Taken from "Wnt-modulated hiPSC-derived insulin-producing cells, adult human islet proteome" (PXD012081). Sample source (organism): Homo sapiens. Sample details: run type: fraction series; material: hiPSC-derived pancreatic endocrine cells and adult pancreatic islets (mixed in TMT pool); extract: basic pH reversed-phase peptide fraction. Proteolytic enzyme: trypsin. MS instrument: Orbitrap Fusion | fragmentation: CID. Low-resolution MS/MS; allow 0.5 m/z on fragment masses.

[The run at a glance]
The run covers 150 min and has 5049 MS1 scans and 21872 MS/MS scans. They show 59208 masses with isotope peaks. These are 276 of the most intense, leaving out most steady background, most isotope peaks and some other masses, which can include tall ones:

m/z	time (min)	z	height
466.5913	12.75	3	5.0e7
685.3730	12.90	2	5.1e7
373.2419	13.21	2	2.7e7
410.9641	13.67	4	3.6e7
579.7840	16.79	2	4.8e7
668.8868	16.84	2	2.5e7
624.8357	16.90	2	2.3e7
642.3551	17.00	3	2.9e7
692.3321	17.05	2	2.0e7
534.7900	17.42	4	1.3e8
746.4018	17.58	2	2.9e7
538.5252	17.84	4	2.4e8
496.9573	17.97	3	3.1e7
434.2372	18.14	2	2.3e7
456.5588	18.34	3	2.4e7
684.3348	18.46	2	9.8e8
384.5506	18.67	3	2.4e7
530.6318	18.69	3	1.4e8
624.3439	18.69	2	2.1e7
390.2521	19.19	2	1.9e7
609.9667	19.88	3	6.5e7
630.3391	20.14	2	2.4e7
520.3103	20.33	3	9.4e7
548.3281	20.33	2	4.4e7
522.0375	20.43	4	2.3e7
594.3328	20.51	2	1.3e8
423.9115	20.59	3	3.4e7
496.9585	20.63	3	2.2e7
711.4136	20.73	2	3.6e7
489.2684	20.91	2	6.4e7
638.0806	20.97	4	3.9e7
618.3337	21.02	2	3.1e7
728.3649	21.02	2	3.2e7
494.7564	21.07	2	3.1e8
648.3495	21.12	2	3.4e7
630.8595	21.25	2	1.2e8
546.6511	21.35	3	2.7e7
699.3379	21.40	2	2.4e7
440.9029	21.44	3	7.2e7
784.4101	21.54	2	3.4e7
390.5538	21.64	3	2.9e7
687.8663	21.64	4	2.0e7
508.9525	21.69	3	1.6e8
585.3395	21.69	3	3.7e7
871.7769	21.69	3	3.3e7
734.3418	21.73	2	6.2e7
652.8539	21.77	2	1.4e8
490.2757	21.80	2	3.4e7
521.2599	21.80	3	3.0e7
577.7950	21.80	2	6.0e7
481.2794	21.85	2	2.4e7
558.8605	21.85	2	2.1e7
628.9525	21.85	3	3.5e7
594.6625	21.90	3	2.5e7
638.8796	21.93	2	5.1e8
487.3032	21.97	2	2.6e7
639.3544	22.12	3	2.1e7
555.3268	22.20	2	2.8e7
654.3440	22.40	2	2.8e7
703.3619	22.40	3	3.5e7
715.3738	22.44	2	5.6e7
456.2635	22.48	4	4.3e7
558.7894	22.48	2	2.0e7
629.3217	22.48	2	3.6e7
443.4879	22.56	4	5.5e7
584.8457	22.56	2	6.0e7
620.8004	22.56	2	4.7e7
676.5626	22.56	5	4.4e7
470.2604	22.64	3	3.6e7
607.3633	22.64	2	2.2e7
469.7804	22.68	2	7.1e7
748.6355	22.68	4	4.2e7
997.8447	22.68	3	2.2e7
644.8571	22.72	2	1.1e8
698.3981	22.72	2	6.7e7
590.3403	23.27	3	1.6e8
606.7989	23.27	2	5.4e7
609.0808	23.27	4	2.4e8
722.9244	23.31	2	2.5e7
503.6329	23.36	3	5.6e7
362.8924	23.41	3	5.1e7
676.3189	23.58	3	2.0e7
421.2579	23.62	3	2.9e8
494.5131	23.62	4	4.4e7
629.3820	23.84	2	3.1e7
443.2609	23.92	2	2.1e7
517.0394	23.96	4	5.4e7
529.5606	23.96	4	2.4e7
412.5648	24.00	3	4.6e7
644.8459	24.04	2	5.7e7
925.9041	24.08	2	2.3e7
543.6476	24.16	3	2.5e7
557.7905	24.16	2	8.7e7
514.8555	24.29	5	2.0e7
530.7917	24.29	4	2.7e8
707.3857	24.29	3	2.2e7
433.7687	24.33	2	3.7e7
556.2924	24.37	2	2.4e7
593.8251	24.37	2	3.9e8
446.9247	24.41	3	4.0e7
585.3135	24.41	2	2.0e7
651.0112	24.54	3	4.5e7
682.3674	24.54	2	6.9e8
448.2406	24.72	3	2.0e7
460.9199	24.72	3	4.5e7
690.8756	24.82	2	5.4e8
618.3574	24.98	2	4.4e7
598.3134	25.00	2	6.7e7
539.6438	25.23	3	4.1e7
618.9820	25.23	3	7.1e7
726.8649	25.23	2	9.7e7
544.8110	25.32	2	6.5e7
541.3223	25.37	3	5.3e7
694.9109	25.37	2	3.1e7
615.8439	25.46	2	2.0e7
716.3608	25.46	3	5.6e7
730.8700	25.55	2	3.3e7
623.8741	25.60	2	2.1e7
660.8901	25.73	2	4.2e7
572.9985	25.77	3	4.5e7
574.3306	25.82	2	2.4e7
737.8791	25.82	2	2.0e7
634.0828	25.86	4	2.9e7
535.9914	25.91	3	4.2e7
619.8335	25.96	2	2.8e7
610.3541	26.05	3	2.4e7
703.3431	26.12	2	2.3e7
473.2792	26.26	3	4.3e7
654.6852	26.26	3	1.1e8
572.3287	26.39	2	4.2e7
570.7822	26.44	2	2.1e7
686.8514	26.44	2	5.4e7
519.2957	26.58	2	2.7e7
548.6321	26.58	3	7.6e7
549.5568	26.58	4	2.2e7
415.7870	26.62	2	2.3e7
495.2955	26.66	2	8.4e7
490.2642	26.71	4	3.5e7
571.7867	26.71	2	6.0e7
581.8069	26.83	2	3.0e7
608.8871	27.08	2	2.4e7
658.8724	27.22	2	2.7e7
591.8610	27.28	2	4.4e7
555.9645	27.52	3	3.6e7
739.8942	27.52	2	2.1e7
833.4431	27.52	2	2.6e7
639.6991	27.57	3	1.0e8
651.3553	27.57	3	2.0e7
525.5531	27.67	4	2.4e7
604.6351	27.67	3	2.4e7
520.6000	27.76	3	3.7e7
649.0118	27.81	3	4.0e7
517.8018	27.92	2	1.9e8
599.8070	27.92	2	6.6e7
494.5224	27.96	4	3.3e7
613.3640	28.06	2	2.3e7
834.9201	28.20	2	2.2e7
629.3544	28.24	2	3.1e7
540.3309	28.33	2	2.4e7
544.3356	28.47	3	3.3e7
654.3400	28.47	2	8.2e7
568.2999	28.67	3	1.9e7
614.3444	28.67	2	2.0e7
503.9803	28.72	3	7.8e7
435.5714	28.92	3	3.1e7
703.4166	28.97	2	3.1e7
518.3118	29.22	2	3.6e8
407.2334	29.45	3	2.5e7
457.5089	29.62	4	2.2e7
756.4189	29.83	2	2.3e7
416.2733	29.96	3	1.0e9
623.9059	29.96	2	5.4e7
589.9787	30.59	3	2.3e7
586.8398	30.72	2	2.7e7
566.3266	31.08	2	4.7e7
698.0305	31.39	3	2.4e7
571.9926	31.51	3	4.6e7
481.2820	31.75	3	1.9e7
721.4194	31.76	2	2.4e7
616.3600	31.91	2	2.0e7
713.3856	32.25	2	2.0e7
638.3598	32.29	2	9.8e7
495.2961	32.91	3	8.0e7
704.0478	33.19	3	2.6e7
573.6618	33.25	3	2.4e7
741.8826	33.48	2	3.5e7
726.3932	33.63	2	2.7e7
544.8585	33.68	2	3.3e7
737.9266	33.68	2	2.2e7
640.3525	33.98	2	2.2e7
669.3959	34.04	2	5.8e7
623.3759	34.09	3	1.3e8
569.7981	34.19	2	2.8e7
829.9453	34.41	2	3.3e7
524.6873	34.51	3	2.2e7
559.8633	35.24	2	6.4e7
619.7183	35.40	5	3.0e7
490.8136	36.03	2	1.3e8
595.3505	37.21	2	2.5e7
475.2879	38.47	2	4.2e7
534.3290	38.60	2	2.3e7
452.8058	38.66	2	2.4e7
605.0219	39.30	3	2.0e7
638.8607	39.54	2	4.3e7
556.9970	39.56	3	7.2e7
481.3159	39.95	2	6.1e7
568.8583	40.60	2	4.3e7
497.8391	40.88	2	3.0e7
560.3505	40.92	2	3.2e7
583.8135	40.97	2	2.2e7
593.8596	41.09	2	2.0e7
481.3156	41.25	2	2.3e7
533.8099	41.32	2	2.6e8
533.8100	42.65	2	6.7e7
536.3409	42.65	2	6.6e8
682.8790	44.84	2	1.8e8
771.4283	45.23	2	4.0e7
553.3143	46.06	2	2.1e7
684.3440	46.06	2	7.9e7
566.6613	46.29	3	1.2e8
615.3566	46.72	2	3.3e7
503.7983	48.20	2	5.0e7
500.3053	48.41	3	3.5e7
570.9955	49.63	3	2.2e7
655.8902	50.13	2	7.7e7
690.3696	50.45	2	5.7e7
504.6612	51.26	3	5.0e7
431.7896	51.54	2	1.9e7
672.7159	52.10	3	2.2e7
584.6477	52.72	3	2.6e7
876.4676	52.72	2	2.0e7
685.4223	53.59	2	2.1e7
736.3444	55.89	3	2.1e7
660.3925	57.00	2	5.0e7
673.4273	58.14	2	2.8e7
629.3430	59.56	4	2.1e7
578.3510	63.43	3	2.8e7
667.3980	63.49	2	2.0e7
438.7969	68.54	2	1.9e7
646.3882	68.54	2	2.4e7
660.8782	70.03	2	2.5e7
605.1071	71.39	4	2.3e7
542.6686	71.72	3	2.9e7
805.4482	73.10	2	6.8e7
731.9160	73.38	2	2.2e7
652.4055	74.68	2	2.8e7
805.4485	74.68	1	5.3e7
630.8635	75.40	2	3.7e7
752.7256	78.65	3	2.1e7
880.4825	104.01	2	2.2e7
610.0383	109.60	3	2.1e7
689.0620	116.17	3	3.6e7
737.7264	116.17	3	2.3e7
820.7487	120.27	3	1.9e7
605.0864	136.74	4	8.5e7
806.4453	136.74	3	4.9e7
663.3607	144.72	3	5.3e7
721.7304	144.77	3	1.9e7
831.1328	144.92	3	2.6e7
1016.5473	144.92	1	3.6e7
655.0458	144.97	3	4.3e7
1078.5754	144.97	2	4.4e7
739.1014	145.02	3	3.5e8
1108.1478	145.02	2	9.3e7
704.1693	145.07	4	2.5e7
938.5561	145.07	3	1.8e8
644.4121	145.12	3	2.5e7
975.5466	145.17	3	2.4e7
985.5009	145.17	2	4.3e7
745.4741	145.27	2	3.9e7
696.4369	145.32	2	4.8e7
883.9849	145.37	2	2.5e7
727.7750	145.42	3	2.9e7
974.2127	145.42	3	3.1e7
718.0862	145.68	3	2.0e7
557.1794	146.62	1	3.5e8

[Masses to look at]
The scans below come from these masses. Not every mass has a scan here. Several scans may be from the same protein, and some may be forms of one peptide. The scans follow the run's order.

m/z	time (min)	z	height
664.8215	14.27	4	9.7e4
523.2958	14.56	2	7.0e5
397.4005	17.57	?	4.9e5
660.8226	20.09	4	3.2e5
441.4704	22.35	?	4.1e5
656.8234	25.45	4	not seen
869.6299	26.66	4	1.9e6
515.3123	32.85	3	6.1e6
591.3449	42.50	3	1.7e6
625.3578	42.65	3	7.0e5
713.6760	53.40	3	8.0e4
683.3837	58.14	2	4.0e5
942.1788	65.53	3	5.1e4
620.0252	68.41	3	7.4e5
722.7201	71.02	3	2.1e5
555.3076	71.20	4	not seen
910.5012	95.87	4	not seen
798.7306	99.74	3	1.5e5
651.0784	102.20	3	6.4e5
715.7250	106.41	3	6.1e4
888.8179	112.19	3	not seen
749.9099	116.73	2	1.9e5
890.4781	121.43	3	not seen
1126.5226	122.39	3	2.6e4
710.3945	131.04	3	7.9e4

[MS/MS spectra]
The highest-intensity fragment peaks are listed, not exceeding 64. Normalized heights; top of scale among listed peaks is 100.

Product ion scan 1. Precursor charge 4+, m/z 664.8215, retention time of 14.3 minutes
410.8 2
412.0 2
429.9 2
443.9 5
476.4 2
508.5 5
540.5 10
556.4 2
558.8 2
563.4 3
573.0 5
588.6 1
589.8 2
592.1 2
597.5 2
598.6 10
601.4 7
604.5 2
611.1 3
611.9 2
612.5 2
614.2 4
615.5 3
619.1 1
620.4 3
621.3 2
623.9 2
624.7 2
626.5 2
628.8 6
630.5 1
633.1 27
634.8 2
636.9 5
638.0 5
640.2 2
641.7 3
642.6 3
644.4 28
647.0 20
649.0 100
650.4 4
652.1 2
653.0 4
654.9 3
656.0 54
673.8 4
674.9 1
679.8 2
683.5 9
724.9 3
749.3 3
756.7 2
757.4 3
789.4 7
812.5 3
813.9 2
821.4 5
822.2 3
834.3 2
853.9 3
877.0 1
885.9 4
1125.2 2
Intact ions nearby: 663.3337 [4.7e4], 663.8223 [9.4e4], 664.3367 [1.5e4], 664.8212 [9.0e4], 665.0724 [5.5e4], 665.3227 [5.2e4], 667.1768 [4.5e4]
Annotated peaks:
y5 2+ 540.5
y8 2+ +GND 683.5
y11 2+ +EEM(ox) 885.9
b3 +(tmt)-NM(ox)E 620.4
b4 +E 749.3
b11 2+ 789.4
Best hit: (tmt)-NM(ox)EEHEEM(ox)GNDC(cam)VSK(tmt)K(tmt) (99%)
Source protein: Centromere protein C (CENPC, Q03188)

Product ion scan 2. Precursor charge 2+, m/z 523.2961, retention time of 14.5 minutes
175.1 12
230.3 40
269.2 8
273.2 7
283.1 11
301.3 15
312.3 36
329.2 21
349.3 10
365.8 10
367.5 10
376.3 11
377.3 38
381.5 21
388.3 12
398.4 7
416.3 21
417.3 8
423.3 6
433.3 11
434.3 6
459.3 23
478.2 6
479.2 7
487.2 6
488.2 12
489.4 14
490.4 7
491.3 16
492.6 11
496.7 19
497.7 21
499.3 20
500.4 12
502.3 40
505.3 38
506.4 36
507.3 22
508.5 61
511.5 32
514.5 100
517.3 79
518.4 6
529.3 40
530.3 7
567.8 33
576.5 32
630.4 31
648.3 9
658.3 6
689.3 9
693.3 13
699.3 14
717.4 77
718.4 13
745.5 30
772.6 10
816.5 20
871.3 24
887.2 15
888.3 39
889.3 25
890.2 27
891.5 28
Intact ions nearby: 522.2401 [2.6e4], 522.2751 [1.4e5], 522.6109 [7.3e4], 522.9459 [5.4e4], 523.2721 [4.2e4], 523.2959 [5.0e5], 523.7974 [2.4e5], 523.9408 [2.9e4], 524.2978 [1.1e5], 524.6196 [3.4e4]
Annotated peaks:
y1 +R 175.1
y3 +PG 329.2
y4 +S 416.3
y5 +L 529.3
y6 +E 658.3
y7 +S 745.5
b1 +(tmt)-A 301.3
b2 +S 388.3
b3 +E 517.3
b4 +L 630.4
b5 +S 717.4
b7 +PG 871.3
y4-H2O 398.4
b3-H2O 499.3
b5-H2O 699.3
a1 273.2
a3 489.4
parent-H2O 2+ 514.5
y4 iso1 417.3
b3 iso1 518.4
y5 iso1 530.3
b5 iso1 718.4
Best hit: (tmt)-ASELSPGR (99%)
Source protein: FAD synthase (FLAD1, Q8NFF5)

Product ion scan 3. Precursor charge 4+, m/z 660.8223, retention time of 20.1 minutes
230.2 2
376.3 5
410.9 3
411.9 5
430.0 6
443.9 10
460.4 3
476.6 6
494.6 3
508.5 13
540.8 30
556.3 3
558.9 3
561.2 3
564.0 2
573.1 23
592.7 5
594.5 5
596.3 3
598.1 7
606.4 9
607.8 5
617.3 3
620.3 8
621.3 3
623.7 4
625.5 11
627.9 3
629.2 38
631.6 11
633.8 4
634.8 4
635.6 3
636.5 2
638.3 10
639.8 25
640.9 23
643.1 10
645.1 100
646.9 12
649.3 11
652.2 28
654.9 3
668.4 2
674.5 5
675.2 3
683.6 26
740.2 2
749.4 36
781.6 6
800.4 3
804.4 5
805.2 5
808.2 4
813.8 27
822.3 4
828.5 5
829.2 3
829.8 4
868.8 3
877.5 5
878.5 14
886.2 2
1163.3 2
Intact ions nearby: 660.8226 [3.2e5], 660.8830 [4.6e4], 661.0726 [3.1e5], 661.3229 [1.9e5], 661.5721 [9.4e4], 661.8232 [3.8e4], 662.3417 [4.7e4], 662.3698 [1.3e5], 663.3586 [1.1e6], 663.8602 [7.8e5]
Compared with scan 1, this peptide measures about 16.00 Da lighter. Shared peaks include that scan's b3, y5 2+ and y8 2+. Shifted by that mass, divided by the ion's charge: scan 1's b11 2+ to 781.6.
Annotated peaks:
y1 +K(tmt) 376.3
y5 2+ 540.8
y8 2+ +GND 683.6
y10 2+ +EM 813.8
y12 3+ +HE 631.6
b3 +(tmt)-NM(ox)E 620.3
b5 2+ +EH 443.9
b6 2+ +E 508.5
b7 2+ +E 573.1
b8 2+ +M 638.3
b11 2+ +GND 781.6
y12-H2O 3+ 625.5
b8-H2O 2+ 629.2
b3 iso1 621.3
Best hit: (tmt)-NM(ox)EEHEEMGNDC(cam)VSK(tmt)K(tmt) (99%)
Source protein: Centromere protein C (CENPC, Q03188)

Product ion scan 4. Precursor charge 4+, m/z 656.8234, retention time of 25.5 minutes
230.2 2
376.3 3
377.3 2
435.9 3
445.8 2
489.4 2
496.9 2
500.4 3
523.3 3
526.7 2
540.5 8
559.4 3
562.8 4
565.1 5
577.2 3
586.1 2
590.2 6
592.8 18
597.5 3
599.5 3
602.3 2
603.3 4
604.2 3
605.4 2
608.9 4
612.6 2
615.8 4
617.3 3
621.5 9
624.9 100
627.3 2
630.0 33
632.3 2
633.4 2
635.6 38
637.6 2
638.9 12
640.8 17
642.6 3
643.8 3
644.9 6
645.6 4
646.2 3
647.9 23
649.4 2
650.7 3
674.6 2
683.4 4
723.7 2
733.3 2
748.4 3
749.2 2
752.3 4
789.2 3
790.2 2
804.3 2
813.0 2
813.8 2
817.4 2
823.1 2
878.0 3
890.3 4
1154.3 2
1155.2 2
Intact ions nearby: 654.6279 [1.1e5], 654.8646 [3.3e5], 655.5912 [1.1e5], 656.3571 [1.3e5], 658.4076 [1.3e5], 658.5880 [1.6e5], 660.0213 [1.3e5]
Compared with scan 3, this peptide measures about 16.00 Da lighter. Recurring here: that scan's y1 and y8 2+. Moved by the same mass, divided by the ion's charge: that scan's b8 2+ to 630.0.
Annotated peaks:
y1 +K(tmt) 376.3
y8 2+ 683.4
y11 2+ +EEM 878.0
b4 733.3
b8 2+ 630.0
b8-H2O 2+ 621.5
Best hit: (tmt)-NMEEHEEMGNDC(cam)VSK(tmt)K(tmt) (99%)
Source protein: Centromere protein C (CENPC, Q03188)

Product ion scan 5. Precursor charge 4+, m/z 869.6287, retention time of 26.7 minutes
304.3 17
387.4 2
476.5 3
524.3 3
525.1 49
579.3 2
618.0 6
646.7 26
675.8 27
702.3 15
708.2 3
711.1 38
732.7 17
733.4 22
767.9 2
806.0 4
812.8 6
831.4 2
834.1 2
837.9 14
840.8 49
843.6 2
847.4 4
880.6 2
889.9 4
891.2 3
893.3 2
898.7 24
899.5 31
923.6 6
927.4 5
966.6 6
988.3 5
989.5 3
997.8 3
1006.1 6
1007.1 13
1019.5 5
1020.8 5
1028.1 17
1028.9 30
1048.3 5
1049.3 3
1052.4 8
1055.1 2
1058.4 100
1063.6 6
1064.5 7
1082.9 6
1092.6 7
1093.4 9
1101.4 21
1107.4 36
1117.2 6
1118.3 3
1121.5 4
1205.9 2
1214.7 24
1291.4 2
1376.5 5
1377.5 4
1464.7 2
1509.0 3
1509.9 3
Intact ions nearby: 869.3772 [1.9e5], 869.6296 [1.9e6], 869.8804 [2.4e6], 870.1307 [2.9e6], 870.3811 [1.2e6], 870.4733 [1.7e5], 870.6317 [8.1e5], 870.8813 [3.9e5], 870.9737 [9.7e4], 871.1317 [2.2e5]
Annotated peaks:
y2 +ER 304.3
y4 +C(cam)D 579.3
y5 +E 708.2
y8 2+ +PK(tmt)E 646.7
y9 2+ +E 711.1
y12 2+ +GSD 840.8
y17 2+ 1121.5
y19 2+ +GE 1214.7
b4 2+ 525.1
b7 2+ +GED 675.8
b8 +D 1464.7
b8 2+ 732.7
b9 2+ +C(cam) 812.8
b12 2+ +GDG 927.4
b14 2+ +SD 1028.9
b15 2+ +E 1093.4
b21 3+ 1058.4
b22 3+ +E 1101.4
y12-H2O 2+ 831.4
y16-H2O 2+ 1055.1
b14-H2O 2+ 1019.5
Best hit: (tmt)-WK(tmt)C(cam)DGEDDC(cam)GDGSDEPK(tmt)EEC(cam)DER (99%)
Source protein: Prolow-density lipoprotein receptor-related protein 1 (LRP1, Q07954)

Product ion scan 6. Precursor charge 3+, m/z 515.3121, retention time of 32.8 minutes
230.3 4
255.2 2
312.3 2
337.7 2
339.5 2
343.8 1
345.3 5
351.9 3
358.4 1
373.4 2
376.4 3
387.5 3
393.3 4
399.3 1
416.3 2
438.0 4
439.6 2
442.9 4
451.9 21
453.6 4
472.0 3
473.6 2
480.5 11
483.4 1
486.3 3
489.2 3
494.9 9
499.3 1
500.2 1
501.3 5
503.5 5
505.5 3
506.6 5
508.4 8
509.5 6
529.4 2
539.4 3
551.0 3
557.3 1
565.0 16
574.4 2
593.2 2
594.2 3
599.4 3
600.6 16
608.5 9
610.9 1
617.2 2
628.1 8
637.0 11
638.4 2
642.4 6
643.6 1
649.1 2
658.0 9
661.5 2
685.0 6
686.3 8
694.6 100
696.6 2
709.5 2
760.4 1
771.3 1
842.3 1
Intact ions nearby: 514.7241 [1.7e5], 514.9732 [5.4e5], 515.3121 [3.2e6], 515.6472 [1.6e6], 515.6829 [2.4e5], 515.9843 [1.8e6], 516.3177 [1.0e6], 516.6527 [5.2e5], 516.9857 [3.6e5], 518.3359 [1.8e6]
Annotated peaks:
y4 416.3
y5 +I 529.4
y6 +L 642.4
y9 2+ +K(tmt)AE 600.6
b1 +(tmt)-D 345.3
b4 2+ +K(tmt)AE 451.9
b5 2+ +L 508.4
b6 2+ +I 565.0
b7 2+ +S 608.5
b8 2+ +G 637.0
y6 iso1 643.6
Best hit: (tmt)-DK(tmt)AELISGPR (99%)
Source protein: Vitamin K-dependent gamma-carboxylase (GGCX, P38435)

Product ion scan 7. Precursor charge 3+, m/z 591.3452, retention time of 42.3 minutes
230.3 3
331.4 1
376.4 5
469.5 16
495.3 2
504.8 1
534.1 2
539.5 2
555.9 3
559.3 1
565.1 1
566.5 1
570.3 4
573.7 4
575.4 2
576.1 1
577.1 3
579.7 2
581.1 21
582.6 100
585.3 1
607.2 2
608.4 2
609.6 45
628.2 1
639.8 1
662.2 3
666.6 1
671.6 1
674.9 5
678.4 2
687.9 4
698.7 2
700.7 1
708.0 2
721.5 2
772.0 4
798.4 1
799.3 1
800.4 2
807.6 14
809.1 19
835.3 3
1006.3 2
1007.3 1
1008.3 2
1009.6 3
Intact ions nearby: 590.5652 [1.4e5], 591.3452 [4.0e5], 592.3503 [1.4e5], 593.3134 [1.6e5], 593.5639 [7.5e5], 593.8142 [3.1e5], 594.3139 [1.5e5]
Annotated peaks:
y1 +K(tmt) 376.4
y4 2+ +GFK(tmt) 469.5
y6 2+ +PE 582.6
y8 2+ +YD 721.5
b3 +(tmt)-TYD 609.6
y6-H2O 2+ 573.7
a5 807.6
Best hit: (tmt)-TYDPEGFK(tmt)K(tmt) (99%)
Source protein: Diphosphoinositol polyphosphate phosphohydrolase 3-alpha (NUDT10, Q8NFP7) (or a close relative)

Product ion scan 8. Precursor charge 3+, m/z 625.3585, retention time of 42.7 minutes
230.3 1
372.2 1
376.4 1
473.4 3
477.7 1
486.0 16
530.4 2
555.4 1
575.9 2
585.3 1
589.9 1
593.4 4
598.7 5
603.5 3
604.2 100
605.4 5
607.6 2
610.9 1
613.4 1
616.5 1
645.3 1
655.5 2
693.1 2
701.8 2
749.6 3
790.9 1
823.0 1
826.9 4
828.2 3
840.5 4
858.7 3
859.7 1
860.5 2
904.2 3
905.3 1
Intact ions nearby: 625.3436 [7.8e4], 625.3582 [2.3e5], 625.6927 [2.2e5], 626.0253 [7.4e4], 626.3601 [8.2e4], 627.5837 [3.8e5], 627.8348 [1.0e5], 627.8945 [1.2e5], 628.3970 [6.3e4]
Annotated peaks:
y2 +PK(tmt) 473.4
y6 2+ 486.0
y11 2+ 749.6
Best hit: (tmt)-M(ox)IEAVDNNLRPK(tmt) (65%); alternatively (tmt)-RQQERSSQPATK(tmt) (15%)
Another sequence also explains some of the peaks.
Source protein: Anoctamin-6 (ANO6, Q4KMQ2), if the peptide is right

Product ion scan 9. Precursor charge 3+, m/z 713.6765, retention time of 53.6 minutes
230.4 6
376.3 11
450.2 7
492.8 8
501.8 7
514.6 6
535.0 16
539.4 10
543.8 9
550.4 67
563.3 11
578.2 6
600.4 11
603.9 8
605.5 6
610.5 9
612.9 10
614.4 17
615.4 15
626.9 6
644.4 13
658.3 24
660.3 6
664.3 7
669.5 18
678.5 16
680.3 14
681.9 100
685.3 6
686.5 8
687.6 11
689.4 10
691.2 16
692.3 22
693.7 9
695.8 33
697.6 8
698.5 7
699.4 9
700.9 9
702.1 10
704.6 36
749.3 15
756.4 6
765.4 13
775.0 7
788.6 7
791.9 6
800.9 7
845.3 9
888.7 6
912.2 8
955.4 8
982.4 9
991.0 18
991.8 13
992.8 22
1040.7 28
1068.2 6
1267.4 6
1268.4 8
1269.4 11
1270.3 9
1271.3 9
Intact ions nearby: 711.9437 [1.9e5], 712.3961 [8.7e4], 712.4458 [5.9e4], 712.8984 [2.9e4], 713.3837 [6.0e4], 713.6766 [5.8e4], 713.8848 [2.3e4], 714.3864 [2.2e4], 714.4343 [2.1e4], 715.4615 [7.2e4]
Annotated peaks:
y4 450.2
y5 +L 563.3
y6 +W 749.3
y8 +QY 1040.7
y9 2+ +D 578.2
b6 2+ 492.8
b7 2+ +D 550.4
b8 2+ +Q 614.4
b9 2+ +Y 695.8
b11 2+ +WL 845.3
b8-H2O 2+ 605.5
Best hit: (tmt)-NRPEEEDQYWLSMGR (99%)
Source protein: GATOR1 complex protein DEPDC5 (DEPDC5, O75140)

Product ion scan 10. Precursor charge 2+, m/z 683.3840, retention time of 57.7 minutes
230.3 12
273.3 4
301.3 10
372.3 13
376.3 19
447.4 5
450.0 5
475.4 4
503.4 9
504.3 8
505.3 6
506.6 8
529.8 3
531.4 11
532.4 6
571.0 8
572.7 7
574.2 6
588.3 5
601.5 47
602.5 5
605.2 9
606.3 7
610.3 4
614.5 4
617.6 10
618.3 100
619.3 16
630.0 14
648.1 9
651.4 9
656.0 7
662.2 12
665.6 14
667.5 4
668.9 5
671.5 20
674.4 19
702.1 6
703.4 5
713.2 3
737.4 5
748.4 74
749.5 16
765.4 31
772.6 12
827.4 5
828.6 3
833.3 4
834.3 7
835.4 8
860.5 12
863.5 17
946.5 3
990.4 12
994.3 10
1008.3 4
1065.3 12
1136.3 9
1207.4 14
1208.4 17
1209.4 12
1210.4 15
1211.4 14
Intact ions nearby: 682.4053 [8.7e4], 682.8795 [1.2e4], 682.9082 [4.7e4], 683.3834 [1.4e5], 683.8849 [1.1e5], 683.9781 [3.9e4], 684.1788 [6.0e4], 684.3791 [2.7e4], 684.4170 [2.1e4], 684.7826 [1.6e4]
Annotated peaks:
y1 +K(tmt) 376.3
y2 +A 447.4
y4 +PG 601.5
y5 +F 748.4
y6 +D 863.5
y7 +M 994.3
y8 +A 1065.3
b1 +(tmt)-A 301.3
b2 +A 372.3
b3 +M 503.4
b4 +D 618.3
b5 +F 765.4
b8 +PGA 990.4
a1 273.3
a3 475.4
a5 737.4
parent-H2O 2+ 674.4
y4 iso1 602.5
b4 iso1 619.3
y5 iso1 749.5
Best hit: (tmt)-AAMDFPGAK(tmt) (99%)
Source protein: Aminomethyltransferase, mitochondrial (AMT, P48728)

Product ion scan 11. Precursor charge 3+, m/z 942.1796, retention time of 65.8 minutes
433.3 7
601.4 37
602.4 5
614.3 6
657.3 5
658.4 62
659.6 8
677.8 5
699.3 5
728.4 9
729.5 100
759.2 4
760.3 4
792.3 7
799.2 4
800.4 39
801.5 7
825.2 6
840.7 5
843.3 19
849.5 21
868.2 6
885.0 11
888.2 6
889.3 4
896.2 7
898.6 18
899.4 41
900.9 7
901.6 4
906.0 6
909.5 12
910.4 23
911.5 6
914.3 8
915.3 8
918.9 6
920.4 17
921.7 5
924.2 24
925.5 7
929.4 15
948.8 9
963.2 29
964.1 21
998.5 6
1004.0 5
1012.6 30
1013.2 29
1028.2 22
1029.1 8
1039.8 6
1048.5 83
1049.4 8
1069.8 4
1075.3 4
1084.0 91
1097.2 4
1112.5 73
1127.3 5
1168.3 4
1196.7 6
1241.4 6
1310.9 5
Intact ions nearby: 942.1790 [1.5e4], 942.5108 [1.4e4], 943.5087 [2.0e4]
Annotated peaks:
y2 +GK(tmt) 433.3
y4 +PA 601.4
y5 +G 658.4
y6 +A 729.5
y8 +VA 899.4
y18 2+ 948.8
b3 +(tmt)-RVE 614.3
b6 +N(deam)SI 929.4
b11 2+ 677.8
b12 2+ +T 728.4
b14 2+ +QN 849.5
b17 2+ +VEV 1013.2
b19 2+ +AA 1084.0
b20 2+ +G 1112.5
b22 2+ +PA 1196.7
y7 or y14 2+ 800.4
y20 2+ or b18 2+ 1048.5
y4 iso1 602.4
y5 iso1 659.6
Best hit: (tmt)-RVEN(deam)SIPAAGETQNVEVAAGPAGK(tmt) (55%); alternatively (tmt)-RVENSIPAAGETQN(deam)VEVAAGPAGK(tmt) (10%); alternatively (tmt)-RVENSIPAAGETQ(deam)NVEVAAGPAGK(tmt) (10%)
The fragments leave the site open.
Source protein: Spliceosome associated factor 3, U4/U6 recycling protein (SART3, Q15020), if the peptide is right

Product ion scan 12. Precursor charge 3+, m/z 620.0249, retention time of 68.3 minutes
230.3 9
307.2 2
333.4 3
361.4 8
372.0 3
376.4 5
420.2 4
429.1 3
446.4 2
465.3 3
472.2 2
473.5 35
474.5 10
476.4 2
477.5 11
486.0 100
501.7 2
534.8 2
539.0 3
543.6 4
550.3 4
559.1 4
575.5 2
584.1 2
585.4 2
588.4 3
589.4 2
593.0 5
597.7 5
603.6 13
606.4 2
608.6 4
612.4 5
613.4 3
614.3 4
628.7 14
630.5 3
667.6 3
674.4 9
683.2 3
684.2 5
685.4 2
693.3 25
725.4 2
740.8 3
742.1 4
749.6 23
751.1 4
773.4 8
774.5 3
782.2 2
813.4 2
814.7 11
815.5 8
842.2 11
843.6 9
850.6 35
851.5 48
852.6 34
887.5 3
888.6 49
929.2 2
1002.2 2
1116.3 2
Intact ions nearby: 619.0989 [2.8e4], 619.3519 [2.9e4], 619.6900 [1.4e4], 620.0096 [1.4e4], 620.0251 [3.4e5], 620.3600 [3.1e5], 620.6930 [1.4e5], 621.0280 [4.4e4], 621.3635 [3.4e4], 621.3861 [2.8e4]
Annotated peaks:
y1 +K(tmt) 376.4
y2 +P 473.5
y4 2+ +LR 372.0
y6 2+ +NN 486.0
y7 2+ +D 543.6
y8 2+ +V 593.0
y9 2+ +A 628.7
y10 2+ +E 693.3
y11 2+ +I 749.6
b1 +(tmt)-M 361.4
b3 +IE 603.6
b4 +A 674.4
b6 +VD 888.6
b8 2+ +NN 559.1
b11 2+ +LRP 742.1
b3-H2O 585.4
a1 333.4
a2 446.4
a3 575.5
Best hit: (tmt)-MIEAVDNNLRPK(tmt) (99%)
Source protein: Anoctamin-6 (ANO6, Q4KMQ2)

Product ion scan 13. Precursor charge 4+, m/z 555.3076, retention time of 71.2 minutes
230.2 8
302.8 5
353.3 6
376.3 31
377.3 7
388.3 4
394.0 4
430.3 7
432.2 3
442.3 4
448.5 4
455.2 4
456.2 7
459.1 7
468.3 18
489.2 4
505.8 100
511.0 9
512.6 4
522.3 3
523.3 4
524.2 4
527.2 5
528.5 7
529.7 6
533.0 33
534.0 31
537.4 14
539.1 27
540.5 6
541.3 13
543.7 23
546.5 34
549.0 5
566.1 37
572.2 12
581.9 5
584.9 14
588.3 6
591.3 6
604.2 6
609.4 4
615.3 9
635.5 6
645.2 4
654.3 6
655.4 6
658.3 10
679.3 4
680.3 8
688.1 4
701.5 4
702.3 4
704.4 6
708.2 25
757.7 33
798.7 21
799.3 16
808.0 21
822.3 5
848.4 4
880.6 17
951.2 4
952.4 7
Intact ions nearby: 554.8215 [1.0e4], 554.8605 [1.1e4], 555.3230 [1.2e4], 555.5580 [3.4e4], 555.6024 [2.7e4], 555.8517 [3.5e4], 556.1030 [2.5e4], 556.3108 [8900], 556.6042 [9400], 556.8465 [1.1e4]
Annotated peaks:
y1 +K(tmt) 376.3
y3 +VE 604.2
y12 3+ 511.0
b10 2+ 658.3
b11 2+ +V 708.2
b12 2+ +V 757.7
b13 2+ +T 808.0
b13-H2O 2+ or b13-NH3 2+ 799.3
y1 iso1 377.3
Best hit: (tmt)-QVC(cam)AGNTHFAVVTVEK(tmt) (99%)
Source protein: Serine/threonine-protein kinase Nek9 (NEK9, Q8TD19)

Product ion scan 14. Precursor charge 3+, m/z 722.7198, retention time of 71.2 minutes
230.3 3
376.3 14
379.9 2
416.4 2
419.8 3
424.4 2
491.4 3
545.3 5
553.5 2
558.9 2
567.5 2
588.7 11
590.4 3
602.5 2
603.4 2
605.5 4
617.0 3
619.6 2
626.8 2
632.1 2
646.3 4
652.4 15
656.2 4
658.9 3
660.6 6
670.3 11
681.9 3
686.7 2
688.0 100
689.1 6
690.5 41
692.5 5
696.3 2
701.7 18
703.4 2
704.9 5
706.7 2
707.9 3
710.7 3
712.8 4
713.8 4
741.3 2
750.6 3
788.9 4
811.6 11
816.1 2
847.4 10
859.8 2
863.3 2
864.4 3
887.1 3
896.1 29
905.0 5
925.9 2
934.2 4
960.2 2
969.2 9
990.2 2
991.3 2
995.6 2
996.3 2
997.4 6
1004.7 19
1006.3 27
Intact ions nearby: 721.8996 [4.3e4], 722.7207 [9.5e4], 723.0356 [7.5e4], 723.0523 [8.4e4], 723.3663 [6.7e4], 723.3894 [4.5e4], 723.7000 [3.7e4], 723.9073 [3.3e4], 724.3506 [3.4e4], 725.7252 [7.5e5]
Annotated peaks:
y1 +K(tmt) 376.3
y2 +D 491.4
y3 +V 590.4
y5 +PC(cam) 847.4
y10 2+ 704.9
y12 2+ +GR 811.6
b3 +(tmt)-SVE 545.3
b8 2+ 567.5
b9 2+ +V 617.0
b10 2+ +S 660.6
b12 2+ +PC(cam) 788.9
b14 2+ +VD 896.1
Best hit: (tmt)-SVEGRPMFVSPC(cam)VDK(tmt) (99%)
Source protein: Spliceosome associated factor 3, U4/U6 recycling protein (SART3, Q15020)

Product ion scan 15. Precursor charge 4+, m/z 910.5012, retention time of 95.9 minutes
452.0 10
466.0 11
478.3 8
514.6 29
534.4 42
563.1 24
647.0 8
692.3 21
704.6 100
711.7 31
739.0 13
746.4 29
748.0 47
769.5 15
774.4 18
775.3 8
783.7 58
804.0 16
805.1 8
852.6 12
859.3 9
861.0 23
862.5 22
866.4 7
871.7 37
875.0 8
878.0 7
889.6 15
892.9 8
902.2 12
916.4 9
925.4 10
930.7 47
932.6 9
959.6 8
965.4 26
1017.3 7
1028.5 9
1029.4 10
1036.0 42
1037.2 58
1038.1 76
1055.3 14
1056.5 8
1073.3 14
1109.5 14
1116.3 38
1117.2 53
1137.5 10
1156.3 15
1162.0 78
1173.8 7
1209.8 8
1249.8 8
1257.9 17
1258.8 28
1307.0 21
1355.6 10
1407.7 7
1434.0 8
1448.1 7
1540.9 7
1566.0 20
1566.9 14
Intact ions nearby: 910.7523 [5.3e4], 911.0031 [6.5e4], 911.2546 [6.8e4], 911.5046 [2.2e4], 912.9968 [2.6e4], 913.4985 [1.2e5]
Annotated peaks:
y3 +ASK(tmt) 534.4
y5 +PD 746.4
y11 2+ 711.7
y13 2+ +GQ 804.0
y14 2+ +N 861.0
y15 2+ +Q 925.4
y17 3+ +PQ 692.3
y18 2+ +A 1073.3
y21 2+ +ADS 1209.8
y23 3+ +PP 871.7
y24 2+ +P 1355.6
b7 930.7
b7 2+ 466.0
b8 2+ +P 514.6
b9 2+ +P 563.1
b11 2+ +PA 647.0
b12 +D 1407.7
b12 2+ 704.6
b13 2+ +S 748.0
b14 +A 1566.0
b14 2+ 783.7
b18 2+ 1017.3
b20 2+ +GQ 1109.5
b23 3+ +PLR 862.5
b25 3+ +PL 932.6
b26 3+ +V 965.4
b28 3+ +PD 1036.0
y23 2+ or y10-H2O 1307.0
b14 iso1 1566.9
Best hit: (tmt)-TARPFGAPPPADSAPQQNGQPLRPLVPDASK(tmt) (99%)
Source protein: PDZ and LIM domain protein 7 (PDLIM7, Q9NR12)

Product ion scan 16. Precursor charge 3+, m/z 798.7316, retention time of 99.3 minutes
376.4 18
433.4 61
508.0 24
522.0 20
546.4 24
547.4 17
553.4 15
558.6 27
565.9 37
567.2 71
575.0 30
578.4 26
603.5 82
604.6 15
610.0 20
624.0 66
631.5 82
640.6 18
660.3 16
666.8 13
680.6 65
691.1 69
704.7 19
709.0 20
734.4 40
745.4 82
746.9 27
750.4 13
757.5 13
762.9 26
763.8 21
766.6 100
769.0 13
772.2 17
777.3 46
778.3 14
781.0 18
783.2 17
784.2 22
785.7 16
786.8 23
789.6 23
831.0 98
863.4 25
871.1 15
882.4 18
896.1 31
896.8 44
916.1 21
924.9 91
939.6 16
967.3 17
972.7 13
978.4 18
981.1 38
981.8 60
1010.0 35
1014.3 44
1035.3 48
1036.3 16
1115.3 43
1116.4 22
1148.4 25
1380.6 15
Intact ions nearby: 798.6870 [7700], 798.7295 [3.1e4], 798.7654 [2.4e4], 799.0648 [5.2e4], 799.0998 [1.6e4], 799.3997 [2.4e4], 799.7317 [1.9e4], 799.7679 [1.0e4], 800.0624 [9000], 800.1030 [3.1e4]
Annotated peaks:
y1 +K(tmt) 376.4
y2 +G 433.4
y3 +L 546.4
y4 +G 603.5
y5 +M 734.4
y6 +E 863.4
y7 +D 978.4
y9 2+ +LG 575.0
y10 2+ +I 631.5
b7 2+ 567.2
b8 2+ +I 624.0
b9 2+ +L 680.6
b10 2+ +G 709.0
b11 2+ +D 766.6
b12 2+ +E 831.0
b13 2+ +M 896.8
b14 2+ +G 924.9
b15 2+ +L 981.8
b11-H2O 2+ 757.5
b14-H2O 2+ 916.1
y4 iso1 604.6
Best hit: (tmt)-FHC(cam)QNGC(cam)ILGDEMGLGK(tmt) (99%)
Source protein: Chromodomain-helicase-DNA-binding protein 1-like (CHD1L, Q86WJ1)

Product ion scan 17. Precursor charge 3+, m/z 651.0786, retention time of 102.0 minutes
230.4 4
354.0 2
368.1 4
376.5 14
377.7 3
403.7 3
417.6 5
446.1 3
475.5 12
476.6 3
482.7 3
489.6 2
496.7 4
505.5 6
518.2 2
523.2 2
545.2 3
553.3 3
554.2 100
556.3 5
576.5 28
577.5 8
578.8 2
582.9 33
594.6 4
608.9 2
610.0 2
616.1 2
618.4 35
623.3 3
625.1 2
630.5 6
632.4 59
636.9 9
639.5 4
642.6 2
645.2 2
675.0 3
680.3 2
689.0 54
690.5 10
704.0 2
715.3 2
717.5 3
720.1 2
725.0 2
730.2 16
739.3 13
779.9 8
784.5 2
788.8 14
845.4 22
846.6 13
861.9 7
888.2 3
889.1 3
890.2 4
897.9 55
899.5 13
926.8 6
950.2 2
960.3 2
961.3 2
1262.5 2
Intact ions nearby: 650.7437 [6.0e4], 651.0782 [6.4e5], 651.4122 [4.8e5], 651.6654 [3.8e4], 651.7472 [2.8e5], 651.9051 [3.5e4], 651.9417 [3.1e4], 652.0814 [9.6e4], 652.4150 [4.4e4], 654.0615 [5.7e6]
Annotated peaks:
y1 +K(tmt) 376.5
y2 +V 475.5
y3 +T 576.5
y6 +GVI 845.4
b2 2+ +(tmt)-FK(tmt) 368.1
b3 2+ +V 417.6
b4 2+ +G 446.1
b6 2+ +TD 554.2
b10 2+ 739.3
b10-H2O 2+ 730.2
b11 2+ or y5 788.8
y2 iso1 476.6
y3 iso1 577.5
Best hit: (tmt)-FK(tmt)VGTDGVITVK(tmt) (99%)
Source protein: Cadherin-1 (CDH1, P12830)

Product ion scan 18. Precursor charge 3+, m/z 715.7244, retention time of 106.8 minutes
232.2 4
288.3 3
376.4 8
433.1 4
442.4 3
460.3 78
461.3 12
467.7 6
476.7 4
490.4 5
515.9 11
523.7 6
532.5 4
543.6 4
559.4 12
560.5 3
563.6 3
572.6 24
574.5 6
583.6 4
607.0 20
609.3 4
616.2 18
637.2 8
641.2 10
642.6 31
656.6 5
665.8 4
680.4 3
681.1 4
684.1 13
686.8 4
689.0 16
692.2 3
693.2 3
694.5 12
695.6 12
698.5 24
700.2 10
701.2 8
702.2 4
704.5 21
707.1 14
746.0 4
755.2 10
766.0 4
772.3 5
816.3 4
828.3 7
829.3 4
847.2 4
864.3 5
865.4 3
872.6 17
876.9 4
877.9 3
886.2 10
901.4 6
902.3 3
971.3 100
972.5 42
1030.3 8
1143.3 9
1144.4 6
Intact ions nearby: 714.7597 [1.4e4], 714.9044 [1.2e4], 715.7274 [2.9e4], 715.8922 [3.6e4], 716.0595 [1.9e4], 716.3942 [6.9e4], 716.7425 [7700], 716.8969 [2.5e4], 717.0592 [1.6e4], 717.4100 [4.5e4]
Annotated peaks:
y1 +K(tmt) 376.4
y2 +N 490.4
b3 +(tmt)-LEH 609.3
b9 2+ 583.6
b11 2+ +DD 698.5
b12 2+ +L 755.2
b10 2+ or y9 2+ 641.2
Best hit: (tmt)-LEHVGVSLTDDLM(ox)NK(tmt) (99%)
Source protein: FAST kinase domain-containing protein 5, mitochondrial (FASTKD5, Q7L8L6)

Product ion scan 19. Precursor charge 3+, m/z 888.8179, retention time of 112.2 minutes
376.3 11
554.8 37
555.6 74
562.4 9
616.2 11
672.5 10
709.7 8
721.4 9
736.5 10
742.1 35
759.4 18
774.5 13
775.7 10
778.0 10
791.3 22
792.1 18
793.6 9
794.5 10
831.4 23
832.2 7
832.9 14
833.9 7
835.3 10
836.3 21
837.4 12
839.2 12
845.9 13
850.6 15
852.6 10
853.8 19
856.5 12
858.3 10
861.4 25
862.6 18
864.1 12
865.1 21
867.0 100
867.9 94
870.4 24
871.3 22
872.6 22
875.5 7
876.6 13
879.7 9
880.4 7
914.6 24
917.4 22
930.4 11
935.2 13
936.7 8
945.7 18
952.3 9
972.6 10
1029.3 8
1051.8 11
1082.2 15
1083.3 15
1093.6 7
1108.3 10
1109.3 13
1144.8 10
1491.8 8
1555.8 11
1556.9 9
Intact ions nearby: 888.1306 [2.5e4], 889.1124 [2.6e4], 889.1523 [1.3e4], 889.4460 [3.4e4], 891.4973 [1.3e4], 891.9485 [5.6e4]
Annotated peaks: nothing assigned
Best hit: no confident match

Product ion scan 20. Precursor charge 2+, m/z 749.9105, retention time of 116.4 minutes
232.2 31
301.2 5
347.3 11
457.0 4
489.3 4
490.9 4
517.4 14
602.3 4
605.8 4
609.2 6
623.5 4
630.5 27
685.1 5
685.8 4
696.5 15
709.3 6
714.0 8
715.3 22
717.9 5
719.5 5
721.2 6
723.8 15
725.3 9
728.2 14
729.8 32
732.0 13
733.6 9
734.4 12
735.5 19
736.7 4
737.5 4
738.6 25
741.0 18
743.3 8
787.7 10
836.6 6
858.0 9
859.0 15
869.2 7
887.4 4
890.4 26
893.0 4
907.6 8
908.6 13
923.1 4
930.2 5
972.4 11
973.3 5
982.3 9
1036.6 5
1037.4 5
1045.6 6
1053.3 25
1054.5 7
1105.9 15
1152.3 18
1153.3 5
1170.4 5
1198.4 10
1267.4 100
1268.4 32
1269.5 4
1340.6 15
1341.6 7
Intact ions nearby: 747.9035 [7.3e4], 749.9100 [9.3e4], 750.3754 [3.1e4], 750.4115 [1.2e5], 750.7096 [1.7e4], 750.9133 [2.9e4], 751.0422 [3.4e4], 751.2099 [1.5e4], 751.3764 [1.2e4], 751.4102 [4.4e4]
Annotated peaks:
y2 +GR 232.2
y3 +N(deam) 347.3
y5 +YV 609.2
y7 +LF 869.2
y8 +L 982.3
y10 +SE 1198.4
b1 +(tmt)-A 301.2
b3 +SE 517.4
b4 +L 630.5
b5 +L 743.3
b6 +F 890.4
b7 +Y 1053.3
b9 +VN(deam) 1267.4
a3 489.3
a4 602.3
parent-H2O 2+ 741.0
b7 iso1 1054.5
b9 iso1 1268.4
Best hit: (tmt)-ASELLFYVN(deam)GR (99%)
Source protein: Aldehyde oxidase (AOX1, Q06278)

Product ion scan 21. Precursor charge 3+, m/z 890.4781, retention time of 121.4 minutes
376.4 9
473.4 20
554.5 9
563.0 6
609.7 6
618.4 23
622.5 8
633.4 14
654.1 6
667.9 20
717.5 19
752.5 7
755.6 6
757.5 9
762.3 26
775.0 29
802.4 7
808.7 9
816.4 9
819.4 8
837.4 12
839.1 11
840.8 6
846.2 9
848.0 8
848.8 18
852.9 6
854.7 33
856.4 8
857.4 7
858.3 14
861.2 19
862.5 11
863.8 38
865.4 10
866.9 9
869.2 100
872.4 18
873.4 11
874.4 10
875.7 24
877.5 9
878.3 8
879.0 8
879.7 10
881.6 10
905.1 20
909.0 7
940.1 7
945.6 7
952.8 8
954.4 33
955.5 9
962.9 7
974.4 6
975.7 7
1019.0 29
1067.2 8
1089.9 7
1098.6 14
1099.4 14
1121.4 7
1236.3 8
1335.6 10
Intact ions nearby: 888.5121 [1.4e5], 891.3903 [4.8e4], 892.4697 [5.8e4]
Annotated peaks:
y1 +K(tmt) 376.4
y2 +P 473.4
y3 +C(cam) 633.4
y4 +E 762.3
y5 +V 861.2
y6 +L 974.4
y7 +M(ox) 1121.4
y9 +VD 1335.6
y12 2+ +NQV 839.1
b5 755.6
b6 +T 856.4
b8 2+ +HN 554.5
b9 2+ +Q 618.4
b10 2+ +V 667.9
b11 2+ +V 717.5
b12 2+ +D 775.0
b13 2+ +M(ox) 848.8
b14 2+ +L 905.1
b15 2+ +V 954.4
b16 2+ +E 1019.0
b17 2+ +C(cam) 1099.4
b7-H2O 975.7
b15-H2O 2+ 945.6
Best hit: (tmt)-NVQALTHNQVVDM(ox)LVEC(cam)PK(tmt) (99%)
Source protein: Membrane-associated guanylate kinase, WW and PDZ domain-containing protein 1 (MAGI1, Q96QZ7)

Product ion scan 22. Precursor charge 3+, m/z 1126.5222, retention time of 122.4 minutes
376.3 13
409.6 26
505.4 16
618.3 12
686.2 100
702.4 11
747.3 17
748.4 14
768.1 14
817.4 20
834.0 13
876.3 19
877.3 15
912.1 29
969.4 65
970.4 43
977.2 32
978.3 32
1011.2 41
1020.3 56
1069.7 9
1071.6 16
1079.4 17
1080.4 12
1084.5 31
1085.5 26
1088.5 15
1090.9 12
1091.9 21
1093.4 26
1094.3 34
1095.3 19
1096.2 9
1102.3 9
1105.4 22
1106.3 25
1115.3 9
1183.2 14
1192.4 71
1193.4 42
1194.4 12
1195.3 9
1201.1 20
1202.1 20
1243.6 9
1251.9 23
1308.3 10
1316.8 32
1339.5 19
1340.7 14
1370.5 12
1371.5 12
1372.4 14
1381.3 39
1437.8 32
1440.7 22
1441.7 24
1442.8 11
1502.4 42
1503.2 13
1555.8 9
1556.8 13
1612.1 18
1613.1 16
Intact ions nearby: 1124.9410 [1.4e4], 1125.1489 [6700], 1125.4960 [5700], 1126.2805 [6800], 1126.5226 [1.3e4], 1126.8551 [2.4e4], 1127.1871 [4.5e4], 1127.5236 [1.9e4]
Annotated peaks:
y1 +K(tmt) 376.3
y2 +E 505.4
y3 +L 618.3
y4 +E 747.3
y5 +E 876.3
y6 +T 977.2
y7 +Q 1105.4
y8 +S 1192.4
y9 +F 1339.5
y10 +T 1440.7
b2 +(tmt)-K(tmt)D 702.4
b3 +D 817.4
b7 1370.5
b7 2+ 686.2
b10 2+ +YC(cam)E 912.1
b11 2+ +D 969.4
b12 2+ +T 1020.3
b13 2+ +F 1093.4
b15 2+ +SQ 1201.1
b16 2+ +T 1251.9
b13-H2O 2+ 1084.5
y8 iso1 1193.4
y9 iso1 1340.7
b7 iso1 1371.5
y10 iso1 1441.7
Best hit: (tmt)-K(tmt)DDFMC(cam)DYC(cam)EDTFSQTEELEK(tmt) (99%)
Source protein: Zinc finger protein 423 (ZNF423, Q2M1K9)

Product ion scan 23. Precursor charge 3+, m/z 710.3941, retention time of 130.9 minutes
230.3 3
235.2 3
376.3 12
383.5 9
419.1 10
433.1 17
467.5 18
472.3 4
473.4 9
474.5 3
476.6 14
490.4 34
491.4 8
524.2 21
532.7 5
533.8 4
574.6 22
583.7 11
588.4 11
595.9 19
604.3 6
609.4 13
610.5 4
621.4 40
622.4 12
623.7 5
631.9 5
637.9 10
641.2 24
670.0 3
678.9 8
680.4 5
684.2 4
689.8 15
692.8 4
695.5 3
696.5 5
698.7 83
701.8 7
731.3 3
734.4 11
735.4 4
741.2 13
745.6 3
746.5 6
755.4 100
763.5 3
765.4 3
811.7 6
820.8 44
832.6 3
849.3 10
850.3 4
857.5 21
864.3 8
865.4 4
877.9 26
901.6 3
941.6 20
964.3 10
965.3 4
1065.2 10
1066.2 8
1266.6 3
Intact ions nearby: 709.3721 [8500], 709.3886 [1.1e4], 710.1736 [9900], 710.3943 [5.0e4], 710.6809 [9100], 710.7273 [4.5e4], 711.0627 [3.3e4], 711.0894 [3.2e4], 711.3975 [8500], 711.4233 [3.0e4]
Against scan 18, the neutral mass is about 15.99 Da lighter. Shared peaks include scan 18's b3, b9 2+, b11 2+, y1 and y2.
Annotated peaks:
y1 +K(tmt) 376.3
y2 +N 490.4
y3 +M 621.4
y4 +L 734.4
b3 +(tmt)-LEH 609.4
b5 +VG 765.4
b5 2+ 383.5
b6 2+ +V 433.1
b7 2+ +S 476.6
b9 2+ +LT 583.7
b10 2+ +D 641.2
b11 2+ +D 698.7
b13 2+ +LM 820.8
b14 2+ +N 877.9
y2-NH3 473.4
b7-H2O 2+ 467.5
b9-H2O 2+ 574.6
b10-H2O 2+ 631.9
y2-NH3 iso1 474.5
y2 iso1 491.4
b3 iso1 610.5
y3 iso1 622.4
y4 iso1 735.4
Best hit: (tmt)-LEHVGVSLTDDLMNK(tmt) (99%)
Source protein: FAST kinase domain-containing protein 5, mitochondrial (FASTKD5, Q7L8L6)

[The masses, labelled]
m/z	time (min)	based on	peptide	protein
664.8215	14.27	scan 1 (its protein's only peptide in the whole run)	(tmt)-NM(ox)EEHEEM(ox)GNDC(cam)VSK(tmt)K(tmt)	CENPC (rests on one peptide)
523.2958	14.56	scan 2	(tmt)-ASELSPGR	FLAD1
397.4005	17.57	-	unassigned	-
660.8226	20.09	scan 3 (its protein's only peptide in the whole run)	(tmt)-NM(ox)EEHEEMGNDC(cam)VSK(tmt)K(tmt)	CENPC (rests on one peptide)
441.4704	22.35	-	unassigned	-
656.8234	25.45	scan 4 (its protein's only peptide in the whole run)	(tmt)-NMEEHEEMGNDC(cam)VSK(tmt)K(tmt)	CENPC (rests on one peptide)
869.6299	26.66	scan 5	(tmt)-WK(tmt)C(cam)DGEDDC(cam)GDGSDEPK(tmt)EEC(cam)DER	LRP1
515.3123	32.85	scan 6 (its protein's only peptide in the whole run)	(tmt)-DK(tmt)AELISGPR	GGCX (rests on one peptide)
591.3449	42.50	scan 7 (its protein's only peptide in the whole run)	(tmt)-TYDPEGFK(tmt)K(tmt)	NUDT10 (or a close relative) (rests on one peptide)
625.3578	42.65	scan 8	(tmt)-M(ox)IEAVDNNLRPK(tmt) (uncertain)	ANO6, if the peptide is right
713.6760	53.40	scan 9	(tmt)-NRPEEEDQYWLSMGR	DEPDC5
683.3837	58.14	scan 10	(tmt)-AAMDFPGAK(tmt)	AMT
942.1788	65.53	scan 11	(tmt)-RVEN(deam)SIPAAGETQNVEVAAGPAGK(tmt) (uncertain)	SART3, if the peptide is right
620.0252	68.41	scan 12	(tmt)-MIEAVDNNLRPK(tmt)	ANO6
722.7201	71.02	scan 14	(tmt)-SVEGRPMFVSPC(cam)VDK(tmt)	SART3
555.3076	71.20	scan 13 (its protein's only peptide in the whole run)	(tmt)-QVC(cam)AGNTHFAVVTVEK(tmt)	NEK9 (rests on one peptide)
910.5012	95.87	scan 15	(tmt)-TARPFGAPPPADSAPQQNGQPLRPLVPDASK(tmt)	PDLIM7
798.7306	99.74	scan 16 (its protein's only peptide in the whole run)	(tmt)-FHC(cam)QNGC(cam)ILGDEMGLGK(tmt)	CHD1L (rests on one peptide)
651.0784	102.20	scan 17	(tmt)-FK(tmt)VGTDGVITVK(tmt)	CDH1
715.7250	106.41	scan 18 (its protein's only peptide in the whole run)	(tmt)-LEHVGVSLTDDLM(ox)NK(tmt)	FASTKD5 (rests on one peptide)
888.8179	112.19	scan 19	unassigned	-
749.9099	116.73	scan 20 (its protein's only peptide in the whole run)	(tmt)-ASELLFYVN(deam)GR	AOX1 (rests on one peptide)
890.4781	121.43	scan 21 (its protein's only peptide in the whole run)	(tmt)-NVQALTHNQVVDM(ox)LVEC(cam)PK(tmt)	MAGI1 (rests on one peptide)
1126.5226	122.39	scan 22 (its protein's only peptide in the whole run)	(tmt)-K(tmt)DDFMC(cam)DYC(cam)EDTFSQTEELEK(tmt)	ZNF423 (rests on one peptide)
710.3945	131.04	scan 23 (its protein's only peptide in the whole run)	(tmt)-LEHVGVSLTDDLMNK(tmt)	FASTKD5 (rests on one peptide)